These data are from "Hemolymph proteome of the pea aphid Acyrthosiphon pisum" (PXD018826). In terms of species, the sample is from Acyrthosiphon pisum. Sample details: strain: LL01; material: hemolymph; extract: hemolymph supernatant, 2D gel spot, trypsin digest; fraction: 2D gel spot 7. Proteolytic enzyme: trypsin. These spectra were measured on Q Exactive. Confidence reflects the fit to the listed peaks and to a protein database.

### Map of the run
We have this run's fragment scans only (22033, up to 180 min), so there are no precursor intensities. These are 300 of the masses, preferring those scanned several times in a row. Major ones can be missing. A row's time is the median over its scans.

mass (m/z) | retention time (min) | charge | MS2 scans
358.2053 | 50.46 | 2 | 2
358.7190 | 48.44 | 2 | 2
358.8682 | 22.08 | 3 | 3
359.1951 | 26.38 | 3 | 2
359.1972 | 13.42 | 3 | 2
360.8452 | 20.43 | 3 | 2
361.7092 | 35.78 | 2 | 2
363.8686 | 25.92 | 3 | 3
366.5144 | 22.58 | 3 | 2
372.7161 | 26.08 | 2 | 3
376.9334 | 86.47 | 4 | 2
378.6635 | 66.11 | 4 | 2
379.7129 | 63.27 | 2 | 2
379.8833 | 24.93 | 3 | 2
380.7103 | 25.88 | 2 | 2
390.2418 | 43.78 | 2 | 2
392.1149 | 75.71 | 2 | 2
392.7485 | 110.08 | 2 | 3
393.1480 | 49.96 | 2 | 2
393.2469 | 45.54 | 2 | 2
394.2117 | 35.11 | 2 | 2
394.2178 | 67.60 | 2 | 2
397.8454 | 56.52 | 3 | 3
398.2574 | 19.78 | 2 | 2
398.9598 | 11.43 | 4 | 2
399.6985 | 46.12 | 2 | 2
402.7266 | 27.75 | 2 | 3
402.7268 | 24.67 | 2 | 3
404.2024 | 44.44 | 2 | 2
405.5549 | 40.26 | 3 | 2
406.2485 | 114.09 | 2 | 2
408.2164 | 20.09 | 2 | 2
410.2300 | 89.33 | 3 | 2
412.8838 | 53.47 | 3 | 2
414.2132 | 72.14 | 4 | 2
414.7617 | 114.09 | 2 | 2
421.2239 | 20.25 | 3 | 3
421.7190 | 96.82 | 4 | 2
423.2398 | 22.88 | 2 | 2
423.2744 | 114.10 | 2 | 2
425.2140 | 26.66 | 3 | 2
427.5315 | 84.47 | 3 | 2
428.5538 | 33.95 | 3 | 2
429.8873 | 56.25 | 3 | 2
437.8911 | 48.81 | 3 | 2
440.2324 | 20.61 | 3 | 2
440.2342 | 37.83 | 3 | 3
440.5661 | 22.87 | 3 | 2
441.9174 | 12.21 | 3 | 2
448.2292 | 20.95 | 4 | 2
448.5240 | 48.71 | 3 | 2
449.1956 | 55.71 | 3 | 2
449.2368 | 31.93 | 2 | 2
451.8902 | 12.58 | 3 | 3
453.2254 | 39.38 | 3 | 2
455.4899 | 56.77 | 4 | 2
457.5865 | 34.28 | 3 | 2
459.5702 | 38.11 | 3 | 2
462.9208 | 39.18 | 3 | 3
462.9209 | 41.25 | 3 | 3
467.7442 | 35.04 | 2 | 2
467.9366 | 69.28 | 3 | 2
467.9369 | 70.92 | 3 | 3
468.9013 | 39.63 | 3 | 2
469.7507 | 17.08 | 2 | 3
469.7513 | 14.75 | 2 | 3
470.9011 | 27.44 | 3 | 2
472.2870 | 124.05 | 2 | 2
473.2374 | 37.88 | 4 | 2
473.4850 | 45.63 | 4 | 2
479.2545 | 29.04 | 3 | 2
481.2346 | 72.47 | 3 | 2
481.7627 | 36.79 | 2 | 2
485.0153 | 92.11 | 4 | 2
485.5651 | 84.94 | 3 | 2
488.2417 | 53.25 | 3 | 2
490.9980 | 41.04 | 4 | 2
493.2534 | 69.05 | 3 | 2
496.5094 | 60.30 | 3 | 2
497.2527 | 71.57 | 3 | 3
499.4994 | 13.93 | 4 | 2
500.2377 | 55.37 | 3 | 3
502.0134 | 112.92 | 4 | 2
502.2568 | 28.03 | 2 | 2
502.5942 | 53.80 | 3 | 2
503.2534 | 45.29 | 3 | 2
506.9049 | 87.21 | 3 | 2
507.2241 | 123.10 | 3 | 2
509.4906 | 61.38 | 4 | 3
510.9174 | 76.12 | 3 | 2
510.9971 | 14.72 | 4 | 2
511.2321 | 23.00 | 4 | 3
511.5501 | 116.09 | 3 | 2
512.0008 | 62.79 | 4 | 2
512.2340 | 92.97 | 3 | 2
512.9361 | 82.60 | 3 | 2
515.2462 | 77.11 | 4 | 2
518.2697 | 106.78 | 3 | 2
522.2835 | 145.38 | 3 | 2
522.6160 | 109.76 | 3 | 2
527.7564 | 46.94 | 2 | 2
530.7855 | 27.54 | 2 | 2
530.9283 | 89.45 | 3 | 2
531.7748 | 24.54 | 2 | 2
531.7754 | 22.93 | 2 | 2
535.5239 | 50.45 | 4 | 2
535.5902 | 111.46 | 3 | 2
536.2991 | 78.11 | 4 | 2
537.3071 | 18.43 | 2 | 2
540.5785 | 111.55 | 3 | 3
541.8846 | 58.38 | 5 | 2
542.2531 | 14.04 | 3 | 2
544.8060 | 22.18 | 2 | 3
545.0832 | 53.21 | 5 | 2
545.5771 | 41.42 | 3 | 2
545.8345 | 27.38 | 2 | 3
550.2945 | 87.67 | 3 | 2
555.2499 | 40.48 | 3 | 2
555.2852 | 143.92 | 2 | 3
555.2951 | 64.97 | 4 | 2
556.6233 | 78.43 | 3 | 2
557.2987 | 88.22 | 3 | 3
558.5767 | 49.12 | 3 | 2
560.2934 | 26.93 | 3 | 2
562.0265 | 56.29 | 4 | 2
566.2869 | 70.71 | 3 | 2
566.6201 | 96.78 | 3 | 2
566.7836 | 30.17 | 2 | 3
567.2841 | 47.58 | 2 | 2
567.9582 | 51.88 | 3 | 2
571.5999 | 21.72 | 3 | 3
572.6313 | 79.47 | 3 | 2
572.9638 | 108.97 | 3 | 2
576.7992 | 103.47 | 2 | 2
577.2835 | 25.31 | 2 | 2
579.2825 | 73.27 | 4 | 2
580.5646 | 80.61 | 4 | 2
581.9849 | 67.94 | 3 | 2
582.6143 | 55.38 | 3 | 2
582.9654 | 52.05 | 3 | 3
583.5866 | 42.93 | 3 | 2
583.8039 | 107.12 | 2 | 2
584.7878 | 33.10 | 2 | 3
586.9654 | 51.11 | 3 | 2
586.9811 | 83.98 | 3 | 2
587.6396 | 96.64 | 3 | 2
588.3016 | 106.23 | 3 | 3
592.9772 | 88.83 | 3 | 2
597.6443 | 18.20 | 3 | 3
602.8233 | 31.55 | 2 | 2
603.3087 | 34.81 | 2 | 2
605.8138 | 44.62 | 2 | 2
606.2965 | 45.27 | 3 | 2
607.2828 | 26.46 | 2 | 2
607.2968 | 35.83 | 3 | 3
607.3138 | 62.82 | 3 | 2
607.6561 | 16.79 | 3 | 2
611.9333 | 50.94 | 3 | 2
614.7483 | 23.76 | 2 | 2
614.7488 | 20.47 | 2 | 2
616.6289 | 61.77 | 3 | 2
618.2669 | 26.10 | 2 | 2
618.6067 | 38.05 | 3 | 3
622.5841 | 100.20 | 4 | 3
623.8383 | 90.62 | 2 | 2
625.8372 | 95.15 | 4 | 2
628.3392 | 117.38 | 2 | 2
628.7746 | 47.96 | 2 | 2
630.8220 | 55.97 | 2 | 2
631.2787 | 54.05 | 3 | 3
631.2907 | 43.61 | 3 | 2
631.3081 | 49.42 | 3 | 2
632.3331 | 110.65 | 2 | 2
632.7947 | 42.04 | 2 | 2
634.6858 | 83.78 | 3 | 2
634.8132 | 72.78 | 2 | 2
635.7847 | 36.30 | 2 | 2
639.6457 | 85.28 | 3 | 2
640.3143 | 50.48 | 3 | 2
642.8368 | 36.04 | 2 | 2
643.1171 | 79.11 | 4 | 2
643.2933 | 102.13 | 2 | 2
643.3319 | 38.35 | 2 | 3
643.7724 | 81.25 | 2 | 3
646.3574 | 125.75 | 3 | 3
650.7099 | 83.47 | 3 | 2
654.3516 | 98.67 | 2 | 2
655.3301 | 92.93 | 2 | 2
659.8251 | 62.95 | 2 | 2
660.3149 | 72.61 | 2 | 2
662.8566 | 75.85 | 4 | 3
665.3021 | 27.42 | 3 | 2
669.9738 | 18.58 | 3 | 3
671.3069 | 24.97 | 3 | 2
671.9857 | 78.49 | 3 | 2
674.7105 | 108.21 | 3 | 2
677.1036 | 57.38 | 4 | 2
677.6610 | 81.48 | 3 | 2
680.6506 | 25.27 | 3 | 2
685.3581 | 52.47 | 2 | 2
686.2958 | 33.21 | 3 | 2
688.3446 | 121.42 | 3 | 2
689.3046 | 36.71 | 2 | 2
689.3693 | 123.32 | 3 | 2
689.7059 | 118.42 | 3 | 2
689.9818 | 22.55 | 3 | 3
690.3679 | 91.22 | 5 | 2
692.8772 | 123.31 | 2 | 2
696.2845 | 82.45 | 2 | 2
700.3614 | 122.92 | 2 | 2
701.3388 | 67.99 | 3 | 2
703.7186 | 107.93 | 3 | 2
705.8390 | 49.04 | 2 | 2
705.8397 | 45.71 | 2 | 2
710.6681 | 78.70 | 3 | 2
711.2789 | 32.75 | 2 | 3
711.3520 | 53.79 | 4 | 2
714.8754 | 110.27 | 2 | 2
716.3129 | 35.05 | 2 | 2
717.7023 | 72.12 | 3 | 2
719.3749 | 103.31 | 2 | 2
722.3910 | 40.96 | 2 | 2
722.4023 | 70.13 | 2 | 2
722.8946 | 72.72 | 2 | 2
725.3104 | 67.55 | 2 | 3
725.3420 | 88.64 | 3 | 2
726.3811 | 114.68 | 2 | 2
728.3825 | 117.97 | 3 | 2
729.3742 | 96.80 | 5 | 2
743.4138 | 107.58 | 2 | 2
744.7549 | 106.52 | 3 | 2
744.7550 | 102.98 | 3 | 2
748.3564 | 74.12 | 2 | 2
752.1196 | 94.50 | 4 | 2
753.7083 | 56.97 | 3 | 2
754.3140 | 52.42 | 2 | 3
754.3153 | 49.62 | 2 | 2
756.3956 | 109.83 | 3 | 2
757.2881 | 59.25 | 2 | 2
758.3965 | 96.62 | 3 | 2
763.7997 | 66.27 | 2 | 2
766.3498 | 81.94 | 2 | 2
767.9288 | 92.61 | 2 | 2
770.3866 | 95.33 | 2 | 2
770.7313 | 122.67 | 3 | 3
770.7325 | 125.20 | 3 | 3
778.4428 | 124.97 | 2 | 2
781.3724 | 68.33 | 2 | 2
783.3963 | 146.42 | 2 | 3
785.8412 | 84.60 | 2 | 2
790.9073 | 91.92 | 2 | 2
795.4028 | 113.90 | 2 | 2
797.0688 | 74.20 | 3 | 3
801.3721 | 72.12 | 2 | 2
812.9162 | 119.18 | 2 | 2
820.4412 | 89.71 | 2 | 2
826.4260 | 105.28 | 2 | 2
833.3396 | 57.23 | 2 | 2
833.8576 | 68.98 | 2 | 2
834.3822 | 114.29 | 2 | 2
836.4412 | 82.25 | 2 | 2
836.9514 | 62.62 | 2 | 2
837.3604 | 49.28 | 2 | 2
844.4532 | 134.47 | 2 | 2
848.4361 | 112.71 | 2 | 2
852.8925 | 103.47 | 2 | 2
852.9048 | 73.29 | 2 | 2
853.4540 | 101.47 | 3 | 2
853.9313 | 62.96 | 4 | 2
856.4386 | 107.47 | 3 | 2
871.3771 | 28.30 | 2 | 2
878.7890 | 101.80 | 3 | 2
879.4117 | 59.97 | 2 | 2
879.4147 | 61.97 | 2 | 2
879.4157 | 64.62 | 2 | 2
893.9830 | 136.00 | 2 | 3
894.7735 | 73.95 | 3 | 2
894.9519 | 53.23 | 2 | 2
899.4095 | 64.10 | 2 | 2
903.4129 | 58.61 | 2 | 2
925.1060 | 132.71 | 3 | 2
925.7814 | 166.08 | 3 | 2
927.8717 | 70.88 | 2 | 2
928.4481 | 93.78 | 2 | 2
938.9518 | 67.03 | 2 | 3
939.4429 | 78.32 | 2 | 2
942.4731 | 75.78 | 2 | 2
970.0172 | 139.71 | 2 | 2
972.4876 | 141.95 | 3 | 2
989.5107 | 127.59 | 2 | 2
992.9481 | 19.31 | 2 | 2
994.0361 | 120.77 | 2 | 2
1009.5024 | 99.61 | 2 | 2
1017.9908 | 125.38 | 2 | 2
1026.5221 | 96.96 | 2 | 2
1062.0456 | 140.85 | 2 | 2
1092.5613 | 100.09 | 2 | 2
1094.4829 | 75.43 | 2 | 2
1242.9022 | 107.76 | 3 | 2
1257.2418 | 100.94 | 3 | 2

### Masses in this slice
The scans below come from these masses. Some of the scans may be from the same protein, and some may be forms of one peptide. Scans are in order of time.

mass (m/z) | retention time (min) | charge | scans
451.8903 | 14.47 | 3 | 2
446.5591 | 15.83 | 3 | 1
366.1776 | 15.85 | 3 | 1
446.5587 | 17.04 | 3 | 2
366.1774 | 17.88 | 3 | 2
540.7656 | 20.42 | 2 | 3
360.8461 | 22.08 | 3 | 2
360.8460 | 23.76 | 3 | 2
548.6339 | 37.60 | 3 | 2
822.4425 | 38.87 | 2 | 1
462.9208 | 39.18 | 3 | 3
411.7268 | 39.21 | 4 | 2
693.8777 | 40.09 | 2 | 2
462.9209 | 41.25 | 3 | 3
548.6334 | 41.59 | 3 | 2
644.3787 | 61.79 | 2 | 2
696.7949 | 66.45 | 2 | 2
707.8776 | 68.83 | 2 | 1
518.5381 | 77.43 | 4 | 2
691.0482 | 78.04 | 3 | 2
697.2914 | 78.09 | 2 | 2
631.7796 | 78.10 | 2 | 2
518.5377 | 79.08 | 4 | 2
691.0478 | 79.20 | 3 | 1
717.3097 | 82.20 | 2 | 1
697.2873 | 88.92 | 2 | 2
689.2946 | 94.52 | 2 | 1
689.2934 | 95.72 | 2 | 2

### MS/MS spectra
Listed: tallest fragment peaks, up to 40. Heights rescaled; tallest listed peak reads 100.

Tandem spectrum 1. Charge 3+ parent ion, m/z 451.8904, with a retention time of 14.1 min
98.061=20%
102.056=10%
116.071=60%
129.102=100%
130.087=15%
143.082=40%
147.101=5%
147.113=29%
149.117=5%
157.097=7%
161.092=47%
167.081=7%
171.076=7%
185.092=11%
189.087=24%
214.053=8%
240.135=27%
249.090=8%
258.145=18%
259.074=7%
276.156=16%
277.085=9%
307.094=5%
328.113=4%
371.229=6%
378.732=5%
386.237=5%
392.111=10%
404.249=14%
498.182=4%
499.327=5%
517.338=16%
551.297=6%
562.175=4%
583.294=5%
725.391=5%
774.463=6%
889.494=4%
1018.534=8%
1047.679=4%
Interpretation: STM[Oxidation]EDEKIKEK [99%]
Peak identities:
102.056  imm(E)
129.102  y1-H2O
130.087  y1-NH3
147.113  y1
161.092  a2
171.076  b2-H2O
189.087  b2
258.145  y2-H2O
276.156  y2
371.229  internal EKI
378.732  y6-H2O(2+)
386.237  y3-H2O
392.111  internal M[Oxidation]ED
404.249  y3
499.327  y4-H2O
517.338  y4
562.175  b5-H2O
583.294  y9(2+)
774.463  y6
889.494  y7
1018.534  y8

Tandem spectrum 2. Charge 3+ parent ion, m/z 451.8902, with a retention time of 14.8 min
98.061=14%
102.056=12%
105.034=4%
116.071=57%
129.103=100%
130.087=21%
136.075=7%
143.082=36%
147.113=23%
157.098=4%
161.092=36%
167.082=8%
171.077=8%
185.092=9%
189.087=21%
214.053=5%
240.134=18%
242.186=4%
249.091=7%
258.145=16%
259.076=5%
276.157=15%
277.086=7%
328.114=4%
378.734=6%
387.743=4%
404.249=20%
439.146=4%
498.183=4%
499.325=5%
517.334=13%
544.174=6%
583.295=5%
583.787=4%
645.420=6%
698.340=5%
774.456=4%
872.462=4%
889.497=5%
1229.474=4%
Same precursor as scan 1. Shared peaks include that scan's b2, y1, y2, y3, y4, y7 and y9(2+).
Interpretation: STM[Oxidation]EDEKIKEK [99%]
Peak identities:
102.056  imm(E)
129.103  y1-H2O
130.087  y1-NH3
147.113  y1
161.092  a2
171.077  b2-H2O
189.087  b2
258.145  y2-H2O
276.157  y2
378.734  y6-H2O(2+)
387.743  y6(2+)
404.249  y3
499.325  y4-H2O
517.334  y4
583.295  y9(2+)
645.420  y5
872.462  y7-NH3
889.497  y7

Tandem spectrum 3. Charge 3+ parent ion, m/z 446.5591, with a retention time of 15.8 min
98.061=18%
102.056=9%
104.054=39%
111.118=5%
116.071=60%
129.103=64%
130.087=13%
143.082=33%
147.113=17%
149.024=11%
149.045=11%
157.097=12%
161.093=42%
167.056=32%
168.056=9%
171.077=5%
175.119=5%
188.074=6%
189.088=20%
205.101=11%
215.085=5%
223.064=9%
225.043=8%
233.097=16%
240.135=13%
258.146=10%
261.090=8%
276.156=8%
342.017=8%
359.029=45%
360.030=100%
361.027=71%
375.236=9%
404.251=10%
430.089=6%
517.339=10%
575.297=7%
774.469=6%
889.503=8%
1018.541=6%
Relative to scan 2, the neutral mass is about 15.99 Da lighter. The peaks in common include scan 2's b2, y1, y2, y3, y4 and y7. Shifted by that mass, divided by the ion's charge: scan 2's y9(2+) to 575.297.
Interpretation: STMEDEKIKEK [99%]
Peak identities:
102.056  imm(E)
104.054  imm(M)
129.103  y1-H2O
130.087  y1-NH3
147.113  y1
161.093  a2
171.077  b2-H2O
189.088  b2
258.146  y2-H2O
276.156  y2
404.251  y3
517.339  y4
575.297  y9(2+)
774.469  y6
889.503  y7
1018.541  y8

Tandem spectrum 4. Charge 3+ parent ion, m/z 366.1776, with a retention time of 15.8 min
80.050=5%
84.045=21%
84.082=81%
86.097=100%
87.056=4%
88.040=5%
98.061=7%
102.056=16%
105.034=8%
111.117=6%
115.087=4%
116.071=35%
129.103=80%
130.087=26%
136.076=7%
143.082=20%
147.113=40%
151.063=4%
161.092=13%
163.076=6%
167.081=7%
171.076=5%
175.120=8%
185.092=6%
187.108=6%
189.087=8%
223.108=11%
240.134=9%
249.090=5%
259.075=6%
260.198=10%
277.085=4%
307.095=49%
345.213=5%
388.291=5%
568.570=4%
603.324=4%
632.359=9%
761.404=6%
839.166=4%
Against scan 2, this peptide measures about 257.14 Da lighter. The peaks in common include that scan's b2 and y1. Moved by the same mass: that scan's y4 to 260.198 (y2 here), y5 to 388.291 (y3 here), y7 to 632.359 (y5 here).
Interpretation: STM[Oxidation]EDEKIK [99%]
Peak identities:
84.045  imm(E-H2O)
84.082  imm(K-NH3)
86.097  imm(L/I)
88.040  imm(D)
102.056  imm(E)
129.103  y1-H2O
130.087  y1-NH3
147.113  y1
161.092  a2
171.076  b2-H2O
189.087  b2
260.198  y2
388.291  y3
632.359  y5
761.404  y6

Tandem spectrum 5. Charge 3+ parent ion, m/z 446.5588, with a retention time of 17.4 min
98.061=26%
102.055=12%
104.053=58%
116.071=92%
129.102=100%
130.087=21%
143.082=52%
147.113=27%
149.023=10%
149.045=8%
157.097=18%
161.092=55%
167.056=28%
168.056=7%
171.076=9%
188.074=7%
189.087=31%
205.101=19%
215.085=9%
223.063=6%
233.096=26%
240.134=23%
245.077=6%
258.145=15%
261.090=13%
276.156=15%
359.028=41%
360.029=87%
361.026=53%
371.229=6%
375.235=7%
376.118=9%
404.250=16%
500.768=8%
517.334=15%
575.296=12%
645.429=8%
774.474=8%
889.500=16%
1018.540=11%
Same precursor as scan 3, but 2 min later. Shared peaks include that scan's y1, y2, y3, y4, y6, y7, y8 and y9(2+).
Interpretation: STMEDEKIKEK [99%]
Peak identities:
102.055  imm(E)
104.053  imm(M)
129.102  y1-H2O
130.087  y1-NH3
147.113  y1
161.092  a2
171.076  b2-H2O
189.087  b2
258.145  y2-H2O
276.156  y2
371.229  internal EKI
376.118  internal MED
404.250  y3
500.768  y8-H2O(2+)
517.334  y4
575.296  y9(2+)
645.429  y5
774.474  y6
889.500  y7
1018.540  y8

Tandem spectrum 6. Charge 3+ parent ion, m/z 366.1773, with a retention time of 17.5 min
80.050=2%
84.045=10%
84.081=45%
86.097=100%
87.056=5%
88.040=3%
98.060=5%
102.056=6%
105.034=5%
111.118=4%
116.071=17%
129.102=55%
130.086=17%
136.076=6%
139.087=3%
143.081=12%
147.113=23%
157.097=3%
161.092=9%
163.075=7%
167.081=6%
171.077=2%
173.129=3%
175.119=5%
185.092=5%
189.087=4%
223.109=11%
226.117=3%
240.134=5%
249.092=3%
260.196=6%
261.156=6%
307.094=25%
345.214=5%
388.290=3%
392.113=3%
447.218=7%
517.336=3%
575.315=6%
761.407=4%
Same precursor as scan 4, but 2 min later. Recurring here: scan 4's b2, y1, y2, y3 and y6.
Interpretation: STM[Oxidation]EDEKIK [99%]
Peak identities:
84.045  imm(E-H2O)
84.081  imm(K-NH3)
86.097  imm(L/I)
88.040  imm(D)
102.056  imm(E)
129.102  y1-H2O
130.086  y1-NH3
147.113  y1
161.092  a2
171.077  b2-H2O
189.087  b2
260.196  y2
388.290  y3
392.113  internal M[Oxidation]ED
517.336  y4
761.407  y6

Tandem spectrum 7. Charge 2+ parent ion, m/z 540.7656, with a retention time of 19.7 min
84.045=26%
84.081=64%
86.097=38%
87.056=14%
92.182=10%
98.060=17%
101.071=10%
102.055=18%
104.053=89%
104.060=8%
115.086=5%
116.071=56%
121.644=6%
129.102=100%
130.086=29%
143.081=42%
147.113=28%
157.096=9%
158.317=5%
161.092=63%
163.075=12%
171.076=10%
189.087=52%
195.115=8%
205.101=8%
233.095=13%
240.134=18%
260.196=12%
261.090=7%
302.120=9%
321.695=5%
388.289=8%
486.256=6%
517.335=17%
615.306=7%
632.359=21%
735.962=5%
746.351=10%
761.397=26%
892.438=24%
Against scan 6, the neutral mass is about 15.99 Da lighter. Shared peaks include scan 6's b2, y1, y2, y3, y4 and y6.
Interpretation: STMEDEKIK [99%]
Peak identities:
84.045  imm(E-H2O)
84.081  imm(K-NH3)
86.097  imm(L/I)
102.055  imm(E)
104.053  imm(M)
129.102  y1-H2O
130.086  y1-NH3
147.113  y1
161.092  a2
171.076  b2-H2O
189.087  b2
205.101  internal TM-CO
233.095  internal TM
260.196  y2
261.090  internal ME
302.120  b3-H2O
388.289  y3
486.256  internal DEKI
517.335  y4
632.359  y5
761.397  y6
892.438  y7

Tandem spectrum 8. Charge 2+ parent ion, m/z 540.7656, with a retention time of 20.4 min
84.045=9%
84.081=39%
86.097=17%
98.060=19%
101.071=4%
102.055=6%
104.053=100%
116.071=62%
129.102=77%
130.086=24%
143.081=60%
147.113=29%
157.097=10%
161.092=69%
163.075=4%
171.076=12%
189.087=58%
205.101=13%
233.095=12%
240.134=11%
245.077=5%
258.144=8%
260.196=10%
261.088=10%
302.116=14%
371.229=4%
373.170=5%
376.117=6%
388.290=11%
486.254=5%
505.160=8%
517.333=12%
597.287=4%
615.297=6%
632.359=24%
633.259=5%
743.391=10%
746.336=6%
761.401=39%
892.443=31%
The same precursor as scan 7. The peaks in common include scan 7's b2, y1, y2, y3, y4, y5, y6 and y7.
Interpretation: STMEDEKIK [99%]
Peak identities:
84.045  imm(E-H2O)
84.081  imm(K-NH3)
86.097  imm(L/I)
102.055  imm(E)
104.053  imm(M)
129.102  y1-H2O
130.086  y1-NH3
147.113  y1
161.092  a2
171.076  b2-H2O
189.087  b2
205.101  internal TM-CO
233.095  internal TM
240.134  internal EK-H2O
245.077  internal ED
258.144  internal EK
260.196  y2
261.088  internal ME
302.116  b3-H2O
371.229  internal EKI
373.170  internal DEK
376.117  internal MED
388.290  y3
486.254  internal DEKI
505.160  internal MEDE
517.333  y4
632.359  y5
743.391  y6-H2O
761.401  y6
892.443  y7

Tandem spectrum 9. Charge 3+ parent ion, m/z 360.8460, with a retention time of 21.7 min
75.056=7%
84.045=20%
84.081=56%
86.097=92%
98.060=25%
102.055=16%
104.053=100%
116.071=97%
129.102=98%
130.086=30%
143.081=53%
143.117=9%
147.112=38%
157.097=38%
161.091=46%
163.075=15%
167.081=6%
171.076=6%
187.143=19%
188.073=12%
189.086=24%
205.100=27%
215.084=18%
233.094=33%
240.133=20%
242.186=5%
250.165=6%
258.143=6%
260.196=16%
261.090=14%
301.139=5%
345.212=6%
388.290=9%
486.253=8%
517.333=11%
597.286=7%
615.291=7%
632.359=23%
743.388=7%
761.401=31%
Same neutral mass as scan 7, at another charge, but 2 min later. Recurring here: scan 7's b2, y1, y2, y3, y4, y5 and y6.
Interpretation: STMEDEKIK [99%]
Peak identities:
84.045  imm(E-H2O)
84.081  imm(K-NH3)
86.097  imm(L/I)
102.055  imm(E)
104.053  imm(M)
129.102  y1-H2O
130.086  y1-NH3
147.112  y1
161.091  a2
171.076  b2-H2O
189.086  b2
205.100  internal TM-CO
215.084  internal TM-H2O
233.094  internal TM
240.133  internal EK-H2O
242.186  y2-H2O
250.165  y4-H2O(2+)
258.143  internal EK
260.196  y2
261.090  internal ME
388.290  y3
486.253  internal DEKI
517.333  y4
632.359  y5
743.388  y6-H2O
761.401  y6

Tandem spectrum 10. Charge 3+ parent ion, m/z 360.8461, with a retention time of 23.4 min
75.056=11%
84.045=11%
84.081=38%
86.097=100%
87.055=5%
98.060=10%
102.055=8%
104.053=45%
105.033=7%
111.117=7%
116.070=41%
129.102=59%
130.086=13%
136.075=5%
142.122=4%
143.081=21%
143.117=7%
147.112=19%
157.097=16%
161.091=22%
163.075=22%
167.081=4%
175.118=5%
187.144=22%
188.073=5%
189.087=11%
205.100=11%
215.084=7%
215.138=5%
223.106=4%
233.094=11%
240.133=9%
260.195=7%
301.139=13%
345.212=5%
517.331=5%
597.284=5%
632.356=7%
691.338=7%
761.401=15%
Same neutral mass as scan 7, at another charge, but 4 min later. Shared peaks include scan 7's b2, y1, y2, y4, y5 and y6.
Interpretation: STMEDEKIK [99%]
Peak identities:
84.045  imm(E-H2O)
84.081  imm(K-NH3)
86.097  imm(L/I)
102.055  imm(E)
104.053  imm(M)
129.102  y1-H2O
130.086  y1-NH3
147.112  y1
161.091  a2
189.087  b2
260.195  y2
517.331  y4
632.356  y5
761.401  y6

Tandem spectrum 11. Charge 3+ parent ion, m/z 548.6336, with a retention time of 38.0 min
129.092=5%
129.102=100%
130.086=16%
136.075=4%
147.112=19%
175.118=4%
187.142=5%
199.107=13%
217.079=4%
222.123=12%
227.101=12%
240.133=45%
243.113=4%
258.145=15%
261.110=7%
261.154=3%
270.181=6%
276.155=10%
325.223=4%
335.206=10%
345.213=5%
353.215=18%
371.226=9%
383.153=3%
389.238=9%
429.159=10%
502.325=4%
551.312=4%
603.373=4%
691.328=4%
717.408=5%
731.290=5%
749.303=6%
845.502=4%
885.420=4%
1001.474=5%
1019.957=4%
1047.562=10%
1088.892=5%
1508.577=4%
Interpretation: EKIPESDKNTILEK [99%]
Peak identities:
129.102  y1-H2O
130.086  y1-NH3
147.112  y1
240.133  b2-H2O
258.145  b2
276.155  y2
353.215  b3-H2O
371.226  b3
389.238  y3
429.159  internal PESD
502.325  y4
603.373  y5
717.408  y6
845.502  y7
1047.562  y9

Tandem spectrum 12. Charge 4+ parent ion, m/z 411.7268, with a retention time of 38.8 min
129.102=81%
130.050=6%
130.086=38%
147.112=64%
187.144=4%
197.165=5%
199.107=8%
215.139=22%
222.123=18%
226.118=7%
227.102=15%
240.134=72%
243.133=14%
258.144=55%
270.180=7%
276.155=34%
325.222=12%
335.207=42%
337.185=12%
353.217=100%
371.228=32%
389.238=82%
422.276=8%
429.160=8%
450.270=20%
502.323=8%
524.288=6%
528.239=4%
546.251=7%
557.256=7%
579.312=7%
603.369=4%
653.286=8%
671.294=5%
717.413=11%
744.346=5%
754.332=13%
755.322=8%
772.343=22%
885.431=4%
Same neutral mass as scan 11, at another charge. Shared peaks include that scan's b2, b3, y1, y2, y3, y4, y5 and y6.
Interpretation: EKIPESDKNTILEK [99%]
Peak identities:
129.102  y1-H2O
130.086  y1-NH3
147.112  y1
187.144  internal TI-CO
199.107  internal PE-CO
215.139  internal TI
227.102  internal PE
240.134  b2-H2O
243.133  internal LE
258.144  b2
276.155  y2
353.217  b3-H2O
371.228  b3
389.238  y3
429.160  internal PESD
450.270  b4-H2O
502.323  y4
524.288  y9(2+)
557.256  internal PESDK
579.312  b5-H2O
603.369  y5
671.294  internal PESDKN
717.413  y6

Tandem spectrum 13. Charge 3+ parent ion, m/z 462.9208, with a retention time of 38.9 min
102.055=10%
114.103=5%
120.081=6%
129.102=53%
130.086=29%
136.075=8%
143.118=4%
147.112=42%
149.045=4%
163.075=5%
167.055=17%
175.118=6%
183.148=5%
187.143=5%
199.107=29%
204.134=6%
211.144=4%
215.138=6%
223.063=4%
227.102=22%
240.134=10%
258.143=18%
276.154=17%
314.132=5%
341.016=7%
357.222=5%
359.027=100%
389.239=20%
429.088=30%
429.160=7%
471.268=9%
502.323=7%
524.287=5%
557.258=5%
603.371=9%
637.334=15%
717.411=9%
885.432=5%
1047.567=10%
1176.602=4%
Relative to scan 12, this peptide measures about 257.14 Da lighter. Shared peaks include that scan's y1, y2, y3, y4, y5, y6 and y9(2+).
Interpretation: IPESDKNTILEK [99%]
Peak identities:
102.055  imm(E)
129.102  y1-H2O
130.086  y1-NH3
147.112  y1
183.148  a2
211.144  b2
258.143  y2-H2O
276.154  y2
314.132  internal PES
389.239  y3
429.160  internal PESD
502.323  y4
524.287  y9(2+)
557.258  internal PESDK
603.371  y5
637.334  y11(2+)
717.411  y6
885.432  b8
1047.567  y9
1176.602  y10

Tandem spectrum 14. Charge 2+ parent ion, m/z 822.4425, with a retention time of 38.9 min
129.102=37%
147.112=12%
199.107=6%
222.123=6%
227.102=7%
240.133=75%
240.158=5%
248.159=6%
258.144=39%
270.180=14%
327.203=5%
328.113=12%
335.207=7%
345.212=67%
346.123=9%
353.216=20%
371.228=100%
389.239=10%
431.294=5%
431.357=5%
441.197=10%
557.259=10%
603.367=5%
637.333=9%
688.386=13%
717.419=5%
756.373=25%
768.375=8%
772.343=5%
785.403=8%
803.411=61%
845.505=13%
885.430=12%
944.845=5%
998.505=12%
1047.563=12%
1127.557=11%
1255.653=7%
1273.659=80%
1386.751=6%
The same neutral mass as scan 12, in a different charge state and at about the same time. Recurring here: that scan's b2, b3, y1, y3, y5 and y6.
Interpretation: EKIPESDKNTILEK [99%]
Peak identities:
129.102  y1-H2O
147.112  y1
199.107  internal PE-CO
227.102  internal PE
240.133  b2-H2O
258.144  b2
353.216  b3-H2O
371.228  b3
389.239  y3
557.259  internal PESDK
603.367  y5
637.333  y11(2+)
717.419  y6
845.505  y7
1047.563  y9
1255.653  b11
1273.659  y11
1386.751  y12

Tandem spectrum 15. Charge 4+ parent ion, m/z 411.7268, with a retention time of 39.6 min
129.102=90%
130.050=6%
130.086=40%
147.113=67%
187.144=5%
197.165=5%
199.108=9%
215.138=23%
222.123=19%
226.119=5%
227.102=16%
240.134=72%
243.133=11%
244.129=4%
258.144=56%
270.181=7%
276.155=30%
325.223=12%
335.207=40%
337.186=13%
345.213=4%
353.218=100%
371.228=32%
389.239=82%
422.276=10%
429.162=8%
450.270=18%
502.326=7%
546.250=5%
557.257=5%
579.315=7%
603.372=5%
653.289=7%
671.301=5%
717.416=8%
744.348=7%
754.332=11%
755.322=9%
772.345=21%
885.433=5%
Same precursor as scan 12. The peaks in common include scan 12's b2, b3, y1, y2, y3, y4, y5 and y6.
Interpretation: EKIPESDKNTILEK [99%]
Peak identities:
129.102  y1-H2O
130.086  y1-NH3
147.113  y1
187.144  internal TI-CO
199.108  internal PE-CO
215.138  internal TI
227.102  internal PE
240.134  b2-H2O
243.133  internal LE
244.129  internal DK
258.144  b2
276.155  y2
353.218  b3-H2O
371.228  b3
389.239  y3
429.162  internal PESD
450.270  b4-H2O
502.326  y4
557.257  internal PESDK
579.315  b5-H2O
603.372  y5
671.301  internal PESDKN
717.416  y6

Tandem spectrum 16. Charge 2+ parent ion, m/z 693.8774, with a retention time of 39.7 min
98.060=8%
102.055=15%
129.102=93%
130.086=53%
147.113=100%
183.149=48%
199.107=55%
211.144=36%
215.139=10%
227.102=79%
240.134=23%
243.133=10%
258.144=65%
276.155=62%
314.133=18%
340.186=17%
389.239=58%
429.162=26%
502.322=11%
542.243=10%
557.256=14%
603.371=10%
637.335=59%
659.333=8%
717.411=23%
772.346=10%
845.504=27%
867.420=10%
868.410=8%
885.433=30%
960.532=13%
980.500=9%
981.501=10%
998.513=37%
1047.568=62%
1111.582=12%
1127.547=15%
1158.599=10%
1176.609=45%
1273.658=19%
Same neutral mass as scan 13, in a different charge state. Shared peaks include scan 13's y2, y3, y4, y5, y6, y9, y10 and y11(2+).
Interpretation: IPESDKNTILEK [99%]
Peak identities:
102.055  imm(E)
129.102  y1-H2O
130.086  y1-NH3
147.113  y1
183.149  a2
199.107  internal PE-CO
211.144  b2
215.139  internal TI
227.102  internal PE
243.133  internal LE
258.144  y2-H2O
276.155  y2
314.133  internal PES
340.186  b3
389.239  y3
429.162  internal PESD
502.322  y4
542.243  b5
557.256  internal PESDK
603.371  y5
637.335  y11(2+)
717.411  y6
845.504  y7
867.420  b8-H2O
868.410  b8-NH3
885.433  b8
960.532  y8
980.500  b9-H2O
981.501  b9-H2O isotope
998.513  b9
1047.568  y9
1158.599  y10-H2O
1176.609  y10
1273.658  y11

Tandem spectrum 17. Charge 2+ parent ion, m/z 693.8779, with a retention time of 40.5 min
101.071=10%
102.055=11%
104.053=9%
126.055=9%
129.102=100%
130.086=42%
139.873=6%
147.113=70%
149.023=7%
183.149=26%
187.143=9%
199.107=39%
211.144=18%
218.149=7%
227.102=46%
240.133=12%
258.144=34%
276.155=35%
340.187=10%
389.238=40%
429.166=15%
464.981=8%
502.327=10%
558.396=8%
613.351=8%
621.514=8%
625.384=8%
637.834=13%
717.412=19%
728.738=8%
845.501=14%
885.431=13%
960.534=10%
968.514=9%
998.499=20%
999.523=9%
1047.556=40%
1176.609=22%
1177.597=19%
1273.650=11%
Same neutral mass as scan 13, in a different charge state, but 2 min later. Recurring here: scan 13's b8, y1, y2, y3, y4, y6, y9 and y10.
Interpretation: IPESDKNTILEK [99%]
Peak identities:
102.055  imm(E)
129.102  y1-H2O
130.086  y1-NH3
147.113  y1
183.149  a2
199.107  internal PE-CO
211.144  b2
227.102  internal PE
258.144  y2-H2O
276.155  y2
340.187  b3
389.238  y3
502.327  y4
717.412  y6
845.501  y7
885.431  b8
960.534  y8
1047.556  y9
1176.609  y10
1273.650  y11

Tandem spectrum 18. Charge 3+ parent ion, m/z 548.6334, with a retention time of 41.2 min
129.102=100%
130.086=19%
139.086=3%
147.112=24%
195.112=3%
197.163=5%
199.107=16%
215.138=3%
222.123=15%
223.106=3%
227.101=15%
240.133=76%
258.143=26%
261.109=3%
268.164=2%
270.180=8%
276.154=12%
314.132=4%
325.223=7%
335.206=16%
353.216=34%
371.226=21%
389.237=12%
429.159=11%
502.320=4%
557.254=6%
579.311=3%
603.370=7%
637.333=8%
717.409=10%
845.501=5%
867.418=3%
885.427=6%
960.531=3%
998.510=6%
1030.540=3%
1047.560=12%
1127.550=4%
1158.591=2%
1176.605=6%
The same neutral mass as scan 12, in a different charge state, but 2 min later. The peaks in common include scan 12's b2, b3, y1, y2, y3, y4, y5 and y6.
Interpretation: EKIPESDKNTILEK [99%]
Peak identities:
129.102  y1-H2O
130.086  y1-NH3
147.112  y1
199.107  internal PE-CO
215.138  internal TI
227.101  internal PE
240.133  b2-H2O
258.143  b2
276.154  y2
314.132  internal PES
353.216  b3-H2O
371.226  b3
389.237  y3
429.159  internal PESD
502.320  y4
557.254  internal PESDK
579.311  b5-H2O
603.370  y5
637.333  y11(2+)
717.409  y6
845.501  y7
960.531  y8
1030.540  y9-NH3
1047.560  y9
1158.591  y10-H2O
1176.605  y10

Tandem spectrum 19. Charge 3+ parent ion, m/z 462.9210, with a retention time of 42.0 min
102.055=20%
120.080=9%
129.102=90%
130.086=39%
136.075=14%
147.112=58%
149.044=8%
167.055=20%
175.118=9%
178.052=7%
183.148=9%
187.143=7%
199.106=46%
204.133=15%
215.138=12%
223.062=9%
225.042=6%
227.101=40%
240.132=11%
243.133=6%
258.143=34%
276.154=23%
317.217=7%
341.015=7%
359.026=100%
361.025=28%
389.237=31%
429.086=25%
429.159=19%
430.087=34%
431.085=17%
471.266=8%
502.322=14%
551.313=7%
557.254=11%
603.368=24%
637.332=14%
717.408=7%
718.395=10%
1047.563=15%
Same neutral mass as scan 17, in a different charge state. Shared peaks include scan 17's y1, y2, y3, y4, y6 and y9.
Interpretation: IPESDKNTILEK [99%]
Peak identities:
102.055  imm(E)
129.102  y1-H2O
130.086  y1-NH3
147.112  y1
183.148  a2
258.143  y2-H2O
276.154  y2
389.237  y3
429.159  internal PESD
502.322  y4
557.254  internal PESDK
603.368  y5
637.332  y11(2+)
717.408  y6
1047.563  y9

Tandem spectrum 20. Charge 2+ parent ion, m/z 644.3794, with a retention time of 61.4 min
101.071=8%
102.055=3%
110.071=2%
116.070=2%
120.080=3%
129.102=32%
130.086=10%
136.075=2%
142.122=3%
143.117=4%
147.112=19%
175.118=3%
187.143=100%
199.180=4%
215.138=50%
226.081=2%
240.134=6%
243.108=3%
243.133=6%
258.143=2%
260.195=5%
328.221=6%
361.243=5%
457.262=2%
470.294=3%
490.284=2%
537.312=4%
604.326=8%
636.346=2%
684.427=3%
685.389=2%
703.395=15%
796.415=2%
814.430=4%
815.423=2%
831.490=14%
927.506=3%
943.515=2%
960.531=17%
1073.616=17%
Interpretation: TILEKVNETIK [99%]
Peak identities:
102.055  imm(E)
129.102  y1-H2O
130.086  y1-NH3
147.112  y1
187.143  a2
215.138  b2
240.134  internal EK-H2O
243.133  internal LE
258.143  internal EK
260.195  y2
328.221  b3
361.243  y3
457.262  b4
470.294  internal LEKV
490.284  y4
537.312  y9(2+)
604.326  y5
684.427  b6
685.389  y6-H2O
703.395  y6
831.490  y7
927.506  b8
960.531  y8
1073.616  y9

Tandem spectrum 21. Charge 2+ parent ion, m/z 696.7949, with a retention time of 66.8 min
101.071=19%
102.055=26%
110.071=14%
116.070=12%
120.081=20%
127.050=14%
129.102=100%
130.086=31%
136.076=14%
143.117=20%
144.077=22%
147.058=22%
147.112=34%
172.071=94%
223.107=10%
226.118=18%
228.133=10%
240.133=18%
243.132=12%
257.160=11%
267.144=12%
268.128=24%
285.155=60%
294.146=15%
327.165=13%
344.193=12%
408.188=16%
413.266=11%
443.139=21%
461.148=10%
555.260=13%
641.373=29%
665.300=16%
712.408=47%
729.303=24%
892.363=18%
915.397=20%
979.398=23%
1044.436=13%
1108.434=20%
Interpretation: NGLESYC[Propionamide]FNM[Oxidation]K [90%]
Peak identities:
102.055  imm(E)
120.081  imm(F)
129.102  y1-H2O
130.086  y1-NH3
136.076  imm(Y)
144.077  a2
147.112  y1
172.071  b2
243.132  internal LE
257.160  a3
267.144  b3-H2O
268.128  b3-NH3
285.155  b3
294.146  y2
344.193  y3-CH4SO
408.188  y3
555.260  y4
729.303  y5
892.363  y6
915.397  y7-CH4SO
979.398  y7
1044.436  y8-CH4SO
1108.434  y8

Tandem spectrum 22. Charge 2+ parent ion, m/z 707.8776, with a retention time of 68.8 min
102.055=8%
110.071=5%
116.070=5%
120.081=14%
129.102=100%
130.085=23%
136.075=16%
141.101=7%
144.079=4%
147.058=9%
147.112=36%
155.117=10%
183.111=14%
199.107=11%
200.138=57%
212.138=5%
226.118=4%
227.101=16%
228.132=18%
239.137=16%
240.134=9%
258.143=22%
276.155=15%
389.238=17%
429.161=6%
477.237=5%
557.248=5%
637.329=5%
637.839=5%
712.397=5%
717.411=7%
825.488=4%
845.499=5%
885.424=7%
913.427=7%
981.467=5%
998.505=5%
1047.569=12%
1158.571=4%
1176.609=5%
Against scan 17, the neutral mass is about 28.00 Da heavier. Shared peaks include scan 17's y1, y2, y3, y6, y7, y9 and y10. Shifted by that mass: scan 17's b2 to 239.137, b8 to 913.427.
Interpretation: [Formyl]-IPESDKNTILEK [90%]
Peak identities:
102.055  imm(E)
129.102  y1-H2O
130.085  y1-NH3
147.112  y1
239.137  b2
258.143  y2-H2O
276.155  y2
389.238  y3
429.161  internal PESD
637.329  y11(2+)
717.411  y6
845.499  y7
885.424  a8
913.427  b8
1047.569  y9
1176.609  y10

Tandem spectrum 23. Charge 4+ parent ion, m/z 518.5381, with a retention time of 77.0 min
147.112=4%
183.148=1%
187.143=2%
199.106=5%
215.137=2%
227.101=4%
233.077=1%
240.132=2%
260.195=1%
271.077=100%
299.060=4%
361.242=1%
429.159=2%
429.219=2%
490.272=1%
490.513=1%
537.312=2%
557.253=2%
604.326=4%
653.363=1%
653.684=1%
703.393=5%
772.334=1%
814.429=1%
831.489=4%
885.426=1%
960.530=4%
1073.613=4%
Compared with scan 17, this peptide measures about 684.38 Da heavier. The peaks in common include that scan's b8 and y1. Moved by the same mass: that scan's y2 to 960.530 (y8 here), y3 to 1073.613 (y9 here).
Interpretation: IPESDKNTILEKVNETIK [99%]
Peak identities:
147.112  y1
183.148  a2
260.195  y2
361.242  y3
537.312  y9(2+)
604.326  y5
703.393  y6
831.489  y7
885.426  b8
960.530  y8
1073.613  y9

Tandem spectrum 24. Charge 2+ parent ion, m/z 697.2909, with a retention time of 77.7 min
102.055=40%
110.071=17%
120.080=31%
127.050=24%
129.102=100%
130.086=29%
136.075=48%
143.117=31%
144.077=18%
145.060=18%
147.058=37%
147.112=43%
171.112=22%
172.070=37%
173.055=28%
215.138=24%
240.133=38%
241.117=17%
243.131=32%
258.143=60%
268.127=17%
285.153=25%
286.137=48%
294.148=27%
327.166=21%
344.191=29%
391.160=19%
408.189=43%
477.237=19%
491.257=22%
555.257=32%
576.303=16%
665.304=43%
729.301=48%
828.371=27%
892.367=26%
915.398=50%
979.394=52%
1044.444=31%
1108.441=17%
Compared with scan 21, the neutral mass is about 0.99 Da heavier. Recurring here: that scan's y1, y2, y3, y4, y5, y6, y7 and y8.
Interpretation: N[Deamidated]GLESYC[Propionamide]FNM[Oxidation]K [95%]
Peak identities:
102.055  imm(E)
120.080  imm(F)
129.102  y1-H2O
130.086  y1-NH3
136.075  imm(Y)
143.117  internal GL-CO
145.060  a2
147.112  y1
171.112  internal GL
173.055  b2
215.138  internal LE-CO
243.131  internal LE
258.143  a3
268.127  b3-H2O
286.137  b3
294.148  y2
344.191  y3-CH4SO
391.160  y3-NH3
408.189  y3
491.257  y4-CH4SO
555.257  y4
665.304  y5-CH4SO
729.301  y5
828.371  y6-CH4SO
892.367  y6
915.398  y7-CH4SO
979.394  y7
1044.444  y8-CH4SO
1108.441  y8

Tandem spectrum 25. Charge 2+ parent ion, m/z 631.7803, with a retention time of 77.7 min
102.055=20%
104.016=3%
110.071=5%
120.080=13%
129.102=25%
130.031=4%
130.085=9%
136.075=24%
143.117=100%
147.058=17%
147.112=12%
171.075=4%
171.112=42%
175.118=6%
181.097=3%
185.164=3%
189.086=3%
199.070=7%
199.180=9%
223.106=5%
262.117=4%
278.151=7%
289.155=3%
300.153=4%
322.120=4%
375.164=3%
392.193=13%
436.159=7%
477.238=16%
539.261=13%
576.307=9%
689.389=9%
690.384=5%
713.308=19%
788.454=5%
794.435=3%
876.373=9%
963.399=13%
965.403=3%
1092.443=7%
Interpretation: GLESYC[Propionamide]FNMK [99%]
Peak identities:
102.055  imm(E)
120.080  imm(F)
129.102  y1-H2O
130.085  y1-NH3
136.075  imm(Y)
143.117  a2
147.112  y1
171.112  b2
262.117  internal FN
278.151  y2
300.153  b3
322.120  internal C[Propionamide]F
375.164  y3-NH3
392.193  y3
436.159  internal C[Propionamide]FN
539.261  y4
713.308  y5
876.373  y6
963.399  y7
1092.443  y8

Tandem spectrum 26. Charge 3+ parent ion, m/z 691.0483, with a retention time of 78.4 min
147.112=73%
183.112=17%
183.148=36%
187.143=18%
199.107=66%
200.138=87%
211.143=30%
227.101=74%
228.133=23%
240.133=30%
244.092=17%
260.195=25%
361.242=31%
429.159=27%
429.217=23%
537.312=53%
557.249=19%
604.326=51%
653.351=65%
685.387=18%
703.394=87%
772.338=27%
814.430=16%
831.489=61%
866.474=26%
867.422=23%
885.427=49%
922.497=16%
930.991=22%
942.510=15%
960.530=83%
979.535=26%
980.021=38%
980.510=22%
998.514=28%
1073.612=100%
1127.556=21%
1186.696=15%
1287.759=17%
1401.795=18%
The same neutral mass as scan 23, at another charge. Shared peaks include scan 23's y2, y3, y5, y6, y7, y8, y9 and y9(2+).
Interpretation: IPESDKNTILEKVNETIK [99%]
Peak identities:
147.112  y1
183.148  a2
199.107  internal PE-CO
211.143  b2
227.101  internal PE
244.092  internal NE
260.195  y2
361.242  y3
429.159  internal PESD
537.312  y9(2+)
557.249  internal PESDK
604.326  y5
653.351  y17(3+)
685.387  y6-H2O
703.394  y6
831.489  y7
866.474  y15(2+)
867.422  b8-H2O
885.427  b8
930.991  y16(2+)
960.530  y8
998.514  b9
1073.612  y9
1186.696  y10
1401.795  y12

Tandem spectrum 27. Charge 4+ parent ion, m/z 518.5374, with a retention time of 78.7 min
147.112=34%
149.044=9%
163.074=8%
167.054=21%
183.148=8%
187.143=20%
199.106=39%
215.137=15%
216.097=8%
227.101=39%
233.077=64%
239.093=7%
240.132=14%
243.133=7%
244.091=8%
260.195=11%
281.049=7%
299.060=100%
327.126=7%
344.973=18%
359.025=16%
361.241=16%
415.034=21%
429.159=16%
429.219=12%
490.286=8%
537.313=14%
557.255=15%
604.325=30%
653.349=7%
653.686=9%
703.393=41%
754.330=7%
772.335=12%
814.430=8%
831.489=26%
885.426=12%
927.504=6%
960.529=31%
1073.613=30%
Same neutral mass as scan 26, in a different charge state and at about the same time. The peaks in common include that scan's y3, y5, y6, y7, y8, y9, y9(2+) and y17(3+).
Interpretation: IPESDKNTILEKVNETIK [98%]
Peak identities:
147.112  y1
183.148  a2
260.195  y2
361.241  y3
429.159  internal PESD
490.286  y4
537.313  y9(2+)
557.255  internal PESDK
604.325  y5
653.349  y17(3+)
653.686  y17(3+) isotope
703.393  y6
831.489  y7
885.426  b8
960.529  y8
1073.613  y9

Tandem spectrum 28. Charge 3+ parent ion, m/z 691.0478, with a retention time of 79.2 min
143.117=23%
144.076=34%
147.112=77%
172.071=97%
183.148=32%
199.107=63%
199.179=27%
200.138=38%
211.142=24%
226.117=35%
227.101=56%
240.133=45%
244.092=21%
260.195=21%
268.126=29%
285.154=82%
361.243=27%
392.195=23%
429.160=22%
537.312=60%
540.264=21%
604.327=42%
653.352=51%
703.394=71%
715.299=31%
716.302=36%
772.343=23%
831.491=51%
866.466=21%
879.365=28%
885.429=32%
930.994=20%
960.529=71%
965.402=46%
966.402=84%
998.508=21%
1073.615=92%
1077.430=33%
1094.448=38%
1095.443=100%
The same neutral mass as scan 27, in a different charge state. Shared peaks include that scan's y3, y5, y6, y7, y8, y9, y9(2+) and y17(3+).
Interpretation: IPESDKNTILEKVNETIK [99%]
Peak identities:
147.112  y1
183.148  a2
211.142  b2
260.195  y2
361.243  y3
429.160  internal PESD
537.312  y9(2+)
604.327  y5
653.352  y17(3+)
703.394  y6
831.491  y7
866.466  y15(2+)
885.429  b8
930.994  y16(2+)
960.529  y8
998.508  b9
1073.615  y9

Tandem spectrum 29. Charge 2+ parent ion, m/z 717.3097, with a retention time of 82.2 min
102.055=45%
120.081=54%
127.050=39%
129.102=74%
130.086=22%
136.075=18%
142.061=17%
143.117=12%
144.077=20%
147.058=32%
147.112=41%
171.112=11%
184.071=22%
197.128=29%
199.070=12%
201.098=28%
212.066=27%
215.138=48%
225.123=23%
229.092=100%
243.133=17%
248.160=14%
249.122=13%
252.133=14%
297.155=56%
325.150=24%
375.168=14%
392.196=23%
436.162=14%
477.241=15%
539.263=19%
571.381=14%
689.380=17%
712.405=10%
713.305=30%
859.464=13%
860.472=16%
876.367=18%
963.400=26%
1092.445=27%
Interpretation: [Carbamidomethyl]-NGLESYC[Propionamide]FNMK [40%]
Peak identities:
102.055  imm(E)
120.081  imm(F)
129.102  y1-H2O
130.086  y1-NH3
136.075  imm(Y)
143.117  internal GL-CO
144.077  a1
147.112  y1
171.112  internal GL
201.098  a2
212.066  b2-NH3
215.138  internal LE-CO
225.123  internal LE-H2O
229.092  b2
243.133  internal LE
325.150  b3-NH3
375.168  y3-NH3
392.196  y3
436.162  internal C[Propionamide]FN
539.263  y4
713.305  y5
876.367  y6
963.400  y7
1092.445  y8

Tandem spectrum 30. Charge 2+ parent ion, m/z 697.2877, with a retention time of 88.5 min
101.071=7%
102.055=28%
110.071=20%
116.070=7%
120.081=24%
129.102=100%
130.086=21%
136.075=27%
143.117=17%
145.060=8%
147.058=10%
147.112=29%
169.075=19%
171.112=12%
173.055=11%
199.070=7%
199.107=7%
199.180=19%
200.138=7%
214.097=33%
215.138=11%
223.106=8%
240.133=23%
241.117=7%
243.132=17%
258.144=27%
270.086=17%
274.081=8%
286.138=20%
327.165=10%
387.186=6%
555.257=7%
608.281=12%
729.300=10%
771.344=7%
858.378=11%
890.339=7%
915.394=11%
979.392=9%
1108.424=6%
The same precursor as scan 24, but 11 min later. The peaks in common include that scan's b2, b3, y1, y4, y5, y7 and y8.
Interpretation: N[Deamidated]GLESYC[Propionamide]FNM[Oxidation]K [98%]
Peak identities:
102.055  imm(E)
120.081  imm(F)
129.102  y1-H2O
130.086  y1-NH3
136.075  imm(Y)
145.060  a2
147.112  y1
173.055  b2
258.144  a3
286.138  b3
387.186  internal GLES
555.257  y4
729.300  y5
915.394  y7-CH4SO
979.392  y7
1108.424  y8

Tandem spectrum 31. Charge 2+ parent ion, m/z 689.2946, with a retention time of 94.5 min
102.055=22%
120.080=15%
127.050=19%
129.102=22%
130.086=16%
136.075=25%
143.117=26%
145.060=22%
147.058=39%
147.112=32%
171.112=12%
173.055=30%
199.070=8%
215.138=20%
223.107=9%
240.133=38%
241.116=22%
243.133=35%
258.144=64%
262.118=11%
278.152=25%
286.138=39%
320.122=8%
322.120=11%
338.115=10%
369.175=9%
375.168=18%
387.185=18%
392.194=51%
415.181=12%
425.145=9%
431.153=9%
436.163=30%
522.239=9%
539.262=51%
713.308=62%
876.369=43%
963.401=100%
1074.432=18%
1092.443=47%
Relative to scan 30, this peptide measures about 15.99 Da lighter. The peaks in common include scan 30's b2, b3 and y1. Shifted by that mass: that scan's y4 to 539.262, y5 to 713.308, y7 to 963.401, y8 to 1092.443.
Interpretation: N[Deamidated]GLESYC[Propionamide]FNMK [98%]
Peak identities:
102.055  imm(E)
120.080  imm(F)
129.102  y1-H2O
130.086  y1-NH3
136.075  imm(Y)
143.117  internal GL-CO
145.060  a2
147.112  y1
171.112  internal GL
173.055  b2
215.138  internal LE-CO
243.133  internal LE
258.144  a3
262.118  internal FN
278.152  y2
286.138  b3
322.120  internal C[Propionamide]F
338.115  internal YC[Propionamide]
375.168  y3-NH3
387.185  a4
392.194  y3
415.181  b4
425.145  internal SYC[Propionamide]
436.163  internal C[Propionamide]FN
522.239  y4-NH3
539.262  y4
713.308  y5
876.369  y6
963.401  y7
1074.432  y8-H2O
1092.443  y8

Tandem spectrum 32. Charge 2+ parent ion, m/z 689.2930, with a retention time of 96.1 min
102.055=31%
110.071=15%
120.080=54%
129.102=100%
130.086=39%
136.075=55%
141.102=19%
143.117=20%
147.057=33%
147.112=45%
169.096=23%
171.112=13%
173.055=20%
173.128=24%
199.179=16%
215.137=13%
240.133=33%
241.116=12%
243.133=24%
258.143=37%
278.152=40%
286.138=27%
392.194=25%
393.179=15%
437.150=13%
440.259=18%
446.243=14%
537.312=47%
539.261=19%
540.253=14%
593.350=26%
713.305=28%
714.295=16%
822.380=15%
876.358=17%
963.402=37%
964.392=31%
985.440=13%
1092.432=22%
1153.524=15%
The same precursor as scan 31, but 2 min later. Recurring here: that scan's b3, y1, y2, y3, y4, y5, y7 and y8.
Interpretation: N[Deamidated]GLESYC[Propionamide]FNMK [98%]
Peak identities:
102.055  imm(E)
120.080  imm(F)
129.102  y1-H2O
130.086  y1-NH3
136.075  imm(Y)
143.117  internal GL-CO
147.112  y1
171.112  internal GL
173.055  b2
215.137  internal LE-CO
243.133  internal LE
258.143  a3
278.152  y2
286.138  b3
392.194  y3
539.261  y4
713.305  y5
963.402  y7
1092.432  y8

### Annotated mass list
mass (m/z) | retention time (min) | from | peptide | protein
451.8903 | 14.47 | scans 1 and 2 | STM[Oxidation]EDEKIKEK | Heat shock 70 kDa protein cognate 4 (A0A8R2A6W2)
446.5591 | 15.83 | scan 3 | STMEDEKIKEK | Heat shock 70 kDa protein cognate 4 (A0A8R2A6W2)
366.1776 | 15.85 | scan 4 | STM[Oxidation]EDEKIK | Heat shock 70 kDa protein cognate 4 (A0A8R2A6W2)
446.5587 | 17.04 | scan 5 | STMEDEKIKEK | Heat shock 70 kDa protein cognate 4 (A0A8R2A6W2)
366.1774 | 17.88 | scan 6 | STM[Oxidation]EDEKIK | Heat shock 70 kDa protein cognate 4 (A0A8R2A6W2)
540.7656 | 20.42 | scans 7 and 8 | STMEDEKIK | Heat shock 70 kDa protein cognate 4 (A0A8R2A6W2)
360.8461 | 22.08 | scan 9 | STMEDEKIK | Heat shock 70 kDa protein cognate 4 (A0A8R2A6W2)
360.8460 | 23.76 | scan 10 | STMEDEKIK | Heat shock 70 kDa protein cognate 4 (A0A8R2A6W2)
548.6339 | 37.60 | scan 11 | EKIPESDKNTILEK | Heat shock 70 kDa protein cognate 4 (A0A8R2A6W2)
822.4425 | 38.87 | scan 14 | EKIPESDKNTILEK | Heat shock 70 kDa protein cognate 4 (A0A8R2A6W2)
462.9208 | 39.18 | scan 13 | IPESDKNTILEK | Heat shock 70 kDa protein cognate 4 (A0A8R2A6W2)
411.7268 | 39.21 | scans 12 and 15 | EKIPESDKNTILEK | Heat shock 70 kDa protein cognate 4 (A0A8R2A6W2)
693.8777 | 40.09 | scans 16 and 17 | IPESDKNTILEK | Heat shock 70 kDa protein cognate 4 (A0A8R2A6W2)
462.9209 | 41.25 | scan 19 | IPESDKNTILEK | Heat shock 70 kDa protein cognate 4 (A0A8R2A6W2)
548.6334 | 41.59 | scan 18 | EKIPESDKNTILEK | Heat shock 70 kDa protein cognate 4 (A0A8R2A6W2)
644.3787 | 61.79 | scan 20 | TILEKVNETIK | Heat shock 70 kDa protein cognate 4 (A0A8R2A6W2)
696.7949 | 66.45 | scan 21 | NGLESYC[Propionamide]FNM[Oxidation]K | Heat shock 70 kDa protein cognate 4 (A0A8R2A6W2)
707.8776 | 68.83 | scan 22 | [Formyl]-IPESDKNTILEK | Heat shock 70 kDa protein cognate 4 (A0A8R2A6W2)
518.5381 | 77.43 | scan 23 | IPESDKNTILEKVNETIK | Heat shock 70 kDa protein cognate 4 (A0A8R2A6W2)
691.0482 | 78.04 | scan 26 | IPESDKNTILEKVNETIK | Heat shock 70 kDa protein cognate 4 (A0A8R2A6W2)
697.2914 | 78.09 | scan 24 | N[Deamidated]GLESYC[Propionamide]FNM[Oxidation]K | Heat shock 70 kDa protein cognate 4 (A0A8R2A6W2)
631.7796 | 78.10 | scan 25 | GLESYC[Propionamide]FNMK | Heat shock 70 kDa protein cognate 4 (A0A8R2A6W2)
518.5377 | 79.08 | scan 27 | IPESDKNTILEKVNETIK | Heat shock 70 kDa protein cognate 4 (A0A8R2A6W2)
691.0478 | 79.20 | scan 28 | IPESDKNTILEKVNETIK | Heat shock 70 kDa protein cognate 4 (A0A8R2A6W2)
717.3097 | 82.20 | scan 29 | [Carbamidomethyl]-NGLESYC[Propionamide]FNMK (only a guess) | Heat shock 70 kDa protein cognate 4 (A0A8R2A6W2), if the peptide is right
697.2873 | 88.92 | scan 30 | N[Deamidated]GLESYC[Propionamide]FNM[Oxidation]K | Heat shock 70 kDa protein cognate 4 (A0A8R2A6W2)
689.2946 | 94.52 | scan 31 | N[Deamidated]GLESYC[Propionamide]FNMK | Heat shock 70 kDa protein cognate 4 (A0A8R2A6W2)
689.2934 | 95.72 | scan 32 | N[Deamidated]GLESYC[Propionamide]FNMK | Heat shock 70 kDa protein cognate 4 (A0A8R2A6W2)

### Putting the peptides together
- Scans 1, 2, 3, 4, 5, 6, 7, 8, 9, 10, 11, 12, 13, 14, 15, 16, 17, 18, 19, 20, 21, 22, 23, 24, 25, 26, 27, 28, 30, 31 and 32: 8 peptides of Heat shock 70 kDa protein cognate 4 (A0A8R2A6W2). These scans cover residues 541-580 of its 654 residues. Scan 29 may belong here too.